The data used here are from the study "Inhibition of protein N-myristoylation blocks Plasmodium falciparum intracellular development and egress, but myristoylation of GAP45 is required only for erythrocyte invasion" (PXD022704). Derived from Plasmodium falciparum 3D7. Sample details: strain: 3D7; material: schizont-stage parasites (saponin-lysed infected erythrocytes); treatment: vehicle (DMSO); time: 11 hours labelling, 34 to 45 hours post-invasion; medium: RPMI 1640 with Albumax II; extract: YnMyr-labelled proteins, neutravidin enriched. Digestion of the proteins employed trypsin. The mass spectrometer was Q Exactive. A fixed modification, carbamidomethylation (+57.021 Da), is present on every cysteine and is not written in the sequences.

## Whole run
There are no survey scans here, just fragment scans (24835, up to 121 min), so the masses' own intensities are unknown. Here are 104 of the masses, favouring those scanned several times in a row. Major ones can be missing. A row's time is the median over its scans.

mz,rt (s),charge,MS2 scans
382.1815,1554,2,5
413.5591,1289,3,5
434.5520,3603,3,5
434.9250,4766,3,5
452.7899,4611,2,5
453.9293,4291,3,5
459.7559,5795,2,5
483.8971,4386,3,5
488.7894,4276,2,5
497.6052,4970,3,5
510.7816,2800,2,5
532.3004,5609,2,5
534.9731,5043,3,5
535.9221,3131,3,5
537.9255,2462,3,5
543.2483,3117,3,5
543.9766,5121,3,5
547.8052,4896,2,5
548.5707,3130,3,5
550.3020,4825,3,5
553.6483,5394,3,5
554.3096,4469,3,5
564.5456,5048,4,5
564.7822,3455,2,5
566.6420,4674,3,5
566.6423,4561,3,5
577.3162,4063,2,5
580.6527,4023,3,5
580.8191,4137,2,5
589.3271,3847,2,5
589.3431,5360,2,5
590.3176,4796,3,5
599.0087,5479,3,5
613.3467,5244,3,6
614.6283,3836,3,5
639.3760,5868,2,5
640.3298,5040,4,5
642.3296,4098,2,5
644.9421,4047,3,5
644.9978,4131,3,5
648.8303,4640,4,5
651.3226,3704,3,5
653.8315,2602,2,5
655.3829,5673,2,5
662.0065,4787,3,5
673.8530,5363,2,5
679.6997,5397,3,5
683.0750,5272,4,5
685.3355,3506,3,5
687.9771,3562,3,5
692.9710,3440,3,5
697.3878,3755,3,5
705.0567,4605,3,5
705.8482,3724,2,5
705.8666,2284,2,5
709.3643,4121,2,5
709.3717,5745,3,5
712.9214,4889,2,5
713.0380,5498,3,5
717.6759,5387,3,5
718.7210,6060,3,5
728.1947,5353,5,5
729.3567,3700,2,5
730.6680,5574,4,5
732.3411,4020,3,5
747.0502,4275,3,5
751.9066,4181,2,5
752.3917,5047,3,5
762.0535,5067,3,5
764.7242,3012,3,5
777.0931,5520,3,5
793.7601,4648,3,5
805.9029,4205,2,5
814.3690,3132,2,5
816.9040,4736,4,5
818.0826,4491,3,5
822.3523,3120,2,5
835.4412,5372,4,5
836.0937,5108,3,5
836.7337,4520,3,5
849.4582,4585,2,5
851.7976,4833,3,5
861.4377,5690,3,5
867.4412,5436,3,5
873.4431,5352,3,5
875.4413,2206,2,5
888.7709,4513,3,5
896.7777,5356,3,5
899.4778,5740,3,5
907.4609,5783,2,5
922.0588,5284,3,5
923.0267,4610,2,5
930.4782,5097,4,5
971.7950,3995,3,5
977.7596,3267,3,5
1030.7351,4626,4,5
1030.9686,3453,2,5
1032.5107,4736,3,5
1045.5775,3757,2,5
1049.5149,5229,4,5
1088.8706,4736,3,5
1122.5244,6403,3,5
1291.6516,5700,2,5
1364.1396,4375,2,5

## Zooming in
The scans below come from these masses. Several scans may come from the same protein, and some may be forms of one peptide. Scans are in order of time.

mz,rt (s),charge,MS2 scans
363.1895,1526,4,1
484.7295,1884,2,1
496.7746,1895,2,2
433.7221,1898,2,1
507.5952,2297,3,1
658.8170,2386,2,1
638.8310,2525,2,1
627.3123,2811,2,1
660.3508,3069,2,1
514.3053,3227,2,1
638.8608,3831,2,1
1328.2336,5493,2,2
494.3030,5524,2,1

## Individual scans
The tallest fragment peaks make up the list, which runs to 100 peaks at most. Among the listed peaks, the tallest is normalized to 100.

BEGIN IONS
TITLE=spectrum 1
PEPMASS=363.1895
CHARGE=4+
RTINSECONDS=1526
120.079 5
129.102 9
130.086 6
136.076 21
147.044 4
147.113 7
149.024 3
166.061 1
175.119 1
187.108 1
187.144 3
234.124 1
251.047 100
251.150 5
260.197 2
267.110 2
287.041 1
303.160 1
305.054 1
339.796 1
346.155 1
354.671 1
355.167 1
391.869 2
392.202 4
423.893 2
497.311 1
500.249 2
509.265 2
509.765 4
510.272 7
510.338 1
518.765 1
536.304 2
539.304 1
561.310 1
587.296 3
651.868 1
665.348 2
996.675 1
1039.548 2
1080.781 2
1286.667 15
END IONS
Candidates, best first:
* YLHENKEEFLK (high)
Protein: Phosphoethanolamine N-methyltransferase (PMT, Q8IDQ9)
Matched peaks: {"Y immonium": 136.076, "y(10)": 1286.667, "y(1)-H2O": 129.102, "y(1)": 147.113, "y(1)-NH3": 130.086, "F immonium": 120.079, "y(8)-H2O^2": 509.765, "y(9)^2": 587.296, "y(9)^3": 391.869, "y(5)": 665.348, "y(4)": 536.304, "y(2)": 260.197, "y(8)^2": 518.765}

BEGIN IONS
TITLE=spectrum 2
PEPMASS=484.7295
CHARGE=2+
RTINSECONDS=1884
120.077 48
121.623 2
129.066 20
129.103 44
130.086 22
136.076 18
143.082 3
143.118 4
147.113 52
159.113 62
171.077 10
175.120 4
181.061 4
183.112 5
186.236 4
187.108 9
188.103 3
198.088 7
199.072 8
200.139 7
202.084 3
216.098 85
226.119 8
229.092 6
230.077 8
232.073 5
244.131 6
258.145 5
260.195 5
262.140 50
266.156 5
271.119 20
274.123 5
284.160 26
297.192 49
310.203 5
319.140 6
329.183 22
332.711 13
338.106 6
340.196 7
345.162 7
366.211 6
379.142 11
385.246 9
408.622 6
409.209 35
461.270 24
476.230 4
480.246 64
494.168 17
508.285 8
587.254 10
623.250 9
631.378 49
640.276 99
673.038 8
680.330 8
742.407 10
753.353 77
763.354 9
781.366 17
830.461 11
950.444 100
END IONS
Candidates, best first:
* TNICAFDK (high)
Protein: Cation transporting ATPase, putative (PF3D7_0727800, Q8IBH9)
Matched peaks: {"y(5)": 640.276, "b(2)": 216.098, "y(4)": 480.246, "y(1)": 147.113, "y(2)": 262.140, "y(1)-H2O": 129.103, "y(3)": 409.209, "y(1)-NH3": 130.086, "b(3)": 329.183, "int CAFD": 494.168, "int CAF": 379.142, "y(5)-NH3": 623.250, "b(2)-NH3": 199.072, "int ICA": 345.162, "b(2)-H2O": 198.088, "y(2)-H2O": 244.131, "int CA": 232.073, "int IC": 274.123, "a(2)": 188.103}

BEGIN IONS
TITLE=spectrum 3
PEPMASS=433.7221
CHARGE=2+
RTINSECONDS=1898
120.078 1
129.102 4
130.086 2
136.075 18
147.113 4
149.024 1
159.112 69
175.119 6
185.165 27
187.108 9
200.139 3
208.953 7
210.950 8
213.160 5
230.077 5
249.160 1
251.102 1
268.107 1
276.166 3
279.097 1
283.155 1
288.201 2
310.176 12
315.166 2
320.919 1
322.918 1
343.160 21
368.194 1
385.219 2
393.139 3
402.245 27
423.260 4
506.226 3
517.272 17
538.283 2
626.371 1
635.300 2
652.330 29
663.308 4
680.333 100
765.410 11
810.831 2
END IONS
Candidates, best first:
* SVYDNLR (high)
Protein: Cation transporting ATPase, putative (PF3D7_0727800, Q8IBH9)
Matched peaks: {"y(5)": 680.333, "a(2)": 159.112, "y(3)": 402.245, "int DNL": 343.160, "Y immonium": 136.075, "y(4)": 517.272, "b(2)": 187.108, "y(1)": 175.119, "int DN": 230.077, "y(5)-NH3": 663.308, "int YDNL": 506.226, "int YDN": 393.139, "y(2)": 288.201, "y(3)-NH3": 385.219, "int YD": 279.097, "int YD-CO": 251.102}

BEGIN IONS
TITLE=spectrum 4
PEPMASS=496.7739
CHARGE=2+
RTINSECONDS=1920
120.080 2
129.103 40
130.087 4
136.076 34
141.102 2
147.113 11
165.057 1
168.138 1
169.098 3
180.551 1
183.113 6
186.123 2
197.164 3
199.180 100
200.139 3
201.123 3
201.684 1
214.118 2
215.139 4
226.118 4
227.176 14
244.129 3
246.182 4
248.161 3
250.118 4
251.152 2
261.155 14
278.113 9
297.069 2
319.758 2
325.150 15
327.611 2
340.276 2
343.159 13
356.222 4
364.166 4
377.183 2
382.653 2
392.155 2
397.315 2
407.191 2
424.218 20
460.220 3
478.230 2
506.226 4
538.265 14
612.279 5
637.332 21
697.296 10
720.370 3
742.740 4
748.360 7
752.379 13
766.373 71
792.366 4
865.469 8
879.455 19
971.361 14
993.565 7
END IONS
Candidates, best first:
* IIEVNYNK (high)
Protein: Cation transporting ATPase, putative (PF3D7_0727800, Q8IBH9)
Matched peaks: {"a(2)": 199.180, "y(6)": 766.373, "y(1)-H2O": 129.103, "Y immonium": 136.076, "y(5)": 637.332, "y(3)": 424.218, "y(7)": 879.455, "int EVN-H2O": 325.150, "y(2)": 261.155, "y(4)": 538.265, "b(2)": 227.176, "int EVN": 343.159, "y(1)": 147.113, "int NY": 278.113, "y(6)-H2O": 748.360, "int EVNY": 506.226, "b(3)": 356.222, "int NY-CO": 250.118, "y(1)-NH3": 130.087, "y(2)-NH3": 244.129, "int NYN": 392.155, "y(3)-NH3": 407.191, "int VN-CO": 186.123, "int VNY": 377.183, "int VN": 214.118}

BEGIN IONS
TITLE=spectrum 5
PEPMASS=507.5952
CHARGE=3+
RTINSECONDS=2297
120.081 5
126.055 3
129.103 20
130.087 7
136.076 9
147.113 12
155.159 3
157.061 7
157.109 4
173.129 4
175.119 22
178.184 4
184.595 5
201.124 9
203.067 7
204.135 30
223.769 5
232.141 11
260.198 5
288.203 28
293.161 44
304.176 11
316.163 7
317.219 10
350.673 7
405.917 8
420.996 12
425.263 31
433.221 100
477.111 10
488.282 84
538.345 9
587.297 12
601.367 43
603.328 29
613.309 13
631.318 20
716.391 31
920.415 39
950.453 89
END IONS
Candidates, best first:
* RFEPTSSDLGNIGK (high)
Protein: Cation transporting ATPase, putative (PF3D7_0727800, Q8IBH9)
Matched peaks: {"b(3)": 433.221, "y(5)": 488.282, "y(6)": 601.367, "b(8)": 920.415, "y(7)": 716.391, "y(2)": 204.135, "a(5)": 603.328, "y(1)-H2O": 129.103, "b(5)": 631.318, "b(5)-H2O": 613.309, "y(1)": 147.113, "b(2)": 304.176, "y(3)": 317.219, "b(6)-H2O^2": 350.673, "b(5)^2": 316.163, "int SD": 203.067, "y(1)-NH3": 130.087, "F immonium": 120.081}

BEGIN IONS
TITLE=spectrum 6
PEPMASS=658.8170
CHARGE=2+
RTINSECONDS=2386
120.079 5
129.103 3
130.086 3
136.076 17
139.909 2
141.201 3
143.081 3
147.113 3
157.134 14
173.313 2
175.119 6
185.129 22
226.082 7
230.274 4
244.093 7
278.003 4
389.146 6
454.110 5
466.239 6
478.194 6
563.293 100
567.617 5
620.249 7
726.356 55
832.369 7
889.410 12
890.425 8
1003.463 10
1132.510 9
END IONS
Candidates, best first:
* LAENYYPYQR (high)
Protein: Ring-infected erythrocyte surface antigen (PF3D7_0102200, Q8I0U6)
Matched peaks: {"y(4)": 563.293, "y(5)": 726.356, "b(2)": 185.129, "Y immonium": 136.076, "a(2)": 157.134, "y(6)": 889.410, "y(7)": 1003.463, "y(8)": 1132.510, "int EN": 244.093, "int EN-H2O": 226.082, "y(1)": 175.119, "y(3)": 466.239, "int AENY": 478.194}

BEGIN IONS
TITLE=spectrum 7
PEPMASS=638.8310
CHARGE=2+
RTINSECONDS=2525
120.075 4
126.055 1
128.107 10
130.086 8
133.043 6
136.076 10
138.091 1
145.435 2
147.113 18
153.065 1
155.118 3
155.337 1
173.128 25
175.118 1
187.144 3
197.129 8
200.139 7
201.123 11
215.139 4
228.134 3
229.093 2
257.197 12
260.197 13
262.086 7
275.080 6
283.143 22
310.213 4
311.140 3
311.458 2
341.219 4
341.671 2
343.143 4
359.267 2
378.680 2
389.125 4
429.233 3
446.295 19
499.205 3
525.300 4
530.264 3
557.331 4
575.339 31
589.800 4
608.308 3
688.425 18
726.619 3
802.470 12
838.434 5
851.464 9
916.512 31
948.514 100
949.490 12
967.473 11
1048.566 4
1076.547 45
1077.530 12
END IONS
Candidates, best first:
* VTCNNIESVIK (high)
Protein: Cation transporting ATPase, putative (PF3D7_0727800, Q8IBH9)
Matched peaks: {"y(9)": 1076.547, "y(8)": 916.512, "y(5)": 575.339, "a(2)": 173.128, "y(4)": 446.295, "y(1)": 147.113, "y(6)": 688.425, "y(2)": 260.197, "y(7)": 802.470, "b(2)": 201.123, "y(1)-NH3": 130.086, "int NI-CO": 200.139, "int TC": 262.086, "C(cam) immonium": 133.043, "int CN": 275.080, "y(5)-H2O": 557.331, "int CNN": 389.125, "b(3)-H2O": 343.143, "int NI": 228.134, "y(9)-NH3^2": 530.264, "int IESV": 429.233, "y(3)": 359.267, "int NN": 229.093}

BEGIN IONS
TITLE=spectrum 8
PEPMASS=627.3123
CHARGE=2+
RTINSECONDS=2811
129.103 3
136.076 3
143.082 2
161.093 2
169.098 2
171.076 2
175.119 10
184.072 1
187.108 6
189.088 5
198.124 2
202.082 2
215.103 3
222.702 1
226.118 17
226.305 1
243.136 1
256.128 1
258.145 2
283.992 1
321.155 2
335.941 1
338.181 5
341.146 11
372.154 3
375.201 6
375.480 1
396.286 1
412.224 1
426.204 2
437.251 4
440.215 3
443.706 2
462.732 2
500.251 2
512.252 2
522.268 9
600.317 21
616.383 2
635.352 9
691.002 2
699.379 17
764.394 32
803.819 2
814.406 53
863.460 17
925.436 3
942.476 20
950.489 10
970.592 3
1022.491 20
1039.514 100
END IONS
Candidates, best first:
* VDPQDVYVYR (high)
Protein: Cation transporting ATPase, putative (PF3D7_0727800, Q8IBH9)
Matched peaks: {"y(8)": 1039.514, "y(6)": 814.406, "y(4)": 600.317, "y(8)-NH3": 1022.491, "y(7)": 942.476, "y(5)": 699.379, "int PQ": 226.118, "int DPQ": 341.146, "y(1)": 175.119, "a(2)": 187.108, "y(2)": 338.181, "y(3)": 437.251, "b(4)": 440.215, "b(2)": 215.103, "y(7)-NH3": 925.436, "Y immonium": 136.076, "int PQ-CO": 198.124, "y(2)-NH3": 321.155, "y(7)-H2O^2": 462.732, "int YVY": 426.204}
Likely co-fragmented peptide: STNSVELFAER, charge 2, m/z 626.81; its peaks: b(2) 189.088, y(3) 375.201, y(4) 522.268, y(5) 635.352, y(6) 764.394, y(7) 863.460, y(8) 950.489

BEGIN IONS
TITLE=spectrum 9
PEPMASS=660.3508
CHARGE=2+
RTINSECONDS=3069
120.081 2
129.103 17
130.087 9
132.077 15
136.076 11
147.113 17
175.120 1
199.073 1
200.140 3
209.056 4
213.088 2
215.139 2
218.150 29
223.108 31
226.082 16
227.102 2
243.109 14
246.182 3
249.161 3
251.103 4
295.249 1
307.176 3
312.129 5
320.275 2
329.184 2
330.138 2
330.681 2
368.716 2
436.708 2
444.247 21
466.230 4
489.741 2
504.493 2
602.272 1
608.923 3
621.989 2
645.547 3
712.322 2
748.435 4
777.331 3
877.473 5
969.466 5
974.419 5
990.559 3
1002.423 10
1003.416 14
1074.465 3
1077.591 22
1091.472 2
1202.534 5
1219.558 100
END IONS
Candidates, best first:
* NQSLENFQIVK (high)
Protein: Cation transporting ATPase, putative (PF3D7_0727800, Q8IBH9)
Matched peaks: {"y(9)": 1077.591, "y(1)": 147.113, "y(1)-H2O": 129.103, "b(2)-NH3": 226.082, "b(2)": 243.109, "y(1)-NH3": 130.087, "b(3)-H2O": 312.129, "y(7)": 877.473, "y(6)": 748.435, "y(2)": 246.182, "y(8)": 990.559, "b(3)": 330.138, "F immonium": 120.081, "int QSL": 329.184}

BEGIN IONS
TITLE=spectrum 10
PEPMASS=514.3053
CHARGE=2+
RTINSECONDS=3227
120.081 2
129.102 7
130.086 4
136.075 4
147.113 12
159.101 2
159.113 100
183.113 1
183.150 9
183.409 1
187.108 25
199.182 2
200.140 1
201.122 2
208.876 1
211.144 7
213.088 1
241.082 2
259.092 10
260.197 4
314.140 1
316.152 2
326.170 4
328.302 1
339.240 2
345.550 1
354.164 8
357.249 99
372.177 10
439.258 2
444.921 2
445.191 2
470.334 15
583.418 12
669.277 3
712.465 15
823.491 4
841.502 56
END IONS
Candidates, best first:
* SVEEIIPIK (high)
Protein: Palmitoyltransferase (PF3D7_0528400, Q8I3I3)
Matched peaks: {"a(2)": 159.113, "y(3)": 357.249, "y(7)": 841.502, "b(2)": 187.108, "y(4)": 470.334, "y(6)": 712.465, "y(5)": 583.418, "y(1)": 147.113, "int EEI": 372.177, "int EE": 259.092, "int IP-CO": 183.150, "int EEI-H2O": 354.164, "int IP": 211.144, "y(1)-H2O": 129.102, "y(2)": 260.197, "y(7)-H2O": 823.491, "y(1)-NH3": 130.086, "b(3)": 316.152, "b(4)": 445.191, "int EE-H2O": 241.082, "y(3)-H2O": 339.240}

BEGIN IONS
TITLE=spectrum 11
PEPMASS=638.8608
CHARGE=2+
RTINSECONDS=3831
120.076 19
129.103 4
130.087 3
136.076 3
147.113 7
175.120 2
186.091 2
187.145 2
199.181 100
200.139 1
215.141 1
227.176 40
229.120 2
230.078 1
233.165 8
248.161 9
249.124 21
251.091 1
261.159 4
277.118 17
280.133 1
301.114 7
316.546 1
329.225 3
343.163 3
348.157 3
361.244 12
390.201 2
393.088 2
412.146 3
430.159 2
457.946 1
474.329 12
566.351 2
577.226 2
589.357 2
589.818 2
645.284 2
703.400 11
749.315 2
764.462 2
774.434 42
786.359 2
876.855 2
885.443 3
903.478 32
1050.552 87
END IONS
Candidates, best first:
* IIFEANDILTK (high)
Protein: Phosphoethanolamine N-methyltransferase (PMT, Q8IDQ9)
Matched peaks: {"a(2)": 199.181, "y(9)": 1050.552, "y(7)": 774.434, "b(2)": 227.176, "y(8)": 903.478, "int FE-CO": 249.124, "int FE": 277.118, "y(4)": 474.329, "y(3)": 361.244, "y(6)": 703.400, "y(2)": 248.161, "int IF-CO": 233.165, "y(1)": 147.113, "int AND": 301.114, "y(1)-H2O": 129.103, "int IF": 261.159, "int FEA": 348.157, "int NDI": 343.163, "y(1)-NH3": 130.087, "int EAND": 430.159, "y(5)": 589.357, "int DI": 229.120, "int LT-CO": 187.145, "int IFE": 390.201, "int LT": 215.141, "int ND": 230.078}

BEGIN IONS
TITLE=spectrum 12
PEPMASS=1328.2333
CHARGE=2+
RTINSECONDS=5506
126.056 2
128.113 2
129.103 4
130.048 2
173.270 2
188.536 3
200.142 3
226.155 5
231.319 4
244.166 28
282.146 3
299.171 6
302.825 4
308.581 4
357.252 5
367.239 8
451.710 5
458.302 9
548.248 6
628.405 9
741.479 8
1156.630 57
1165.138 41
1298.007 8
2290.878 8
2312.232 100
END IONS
Candidates, best first: none found

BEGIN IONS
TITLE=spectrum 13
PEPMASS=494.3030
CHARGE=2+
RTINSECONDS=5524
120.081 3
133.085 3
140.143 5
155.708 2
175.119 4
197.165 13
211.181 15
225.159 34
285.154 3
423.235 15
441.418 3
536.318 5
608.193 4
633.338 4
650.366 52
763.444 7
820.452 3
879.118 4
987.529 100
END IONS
Candidates, best first: unidentified

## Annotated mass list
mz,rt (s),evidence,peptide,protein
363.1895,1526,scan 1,YLHENKEEFLK,PMT
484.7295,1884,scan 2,TNICAFDK,"Cation transporting ATPase, putative (Q8IBH9)"
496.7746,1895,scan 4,IIEVNYNK,"Cation transporting ATPase, putative (Q8IBH9)"
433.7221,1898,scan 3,SVYDNLR,"Cation transporting ATPase, putative (Q8IBH9)"
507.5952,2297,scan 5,RFEPTSSDLGNIGK,"Cation transporting ATPase, putative (Q8IBH9)"
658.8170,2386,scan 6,LAENYYPYQR,Ring-infected erythrocyte surface antigen (Q8I0U6)
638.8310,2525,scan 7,VTCNNIESVIK,"Cation transporting ATPase, putative (Q8IBH9)"
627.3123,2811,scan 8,VDPQDVYVYR,"Cation transporting ATPase, putative (Q8IBH9)"
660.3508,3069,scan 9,NQSLENFQIVK,"Cation transporting ATPase, putative (Q8IBH9)"
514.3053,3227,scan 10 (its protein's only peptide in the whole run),SVEEIIPIK,Palmitoyltransferase (Q8I3I3) (rests on one peptide)
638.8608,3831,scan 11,IIFEANDILTK,PMT
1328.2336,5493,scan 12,unknown,-
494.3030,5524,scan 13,unknown,-

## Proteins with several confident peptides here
- Scans 1 and 11: 2 peptides of Phosphoethanolamine N-methyltransferase (PMT, Q8IDQ9). These scans cover residues 104-114 and 220-230 of its 266 residues.
- Scans 2, 3, 4, 5, 7, 8 and 9: 7 peptides of Cation transporting ATPase, putative (PF3D7_0727800, Q8IBH9). These scans cover residues 68-81, 328-338, 572-581, 915-922, 1042-1052, 1442-1449 and 1603-1609 of its 1918 residues.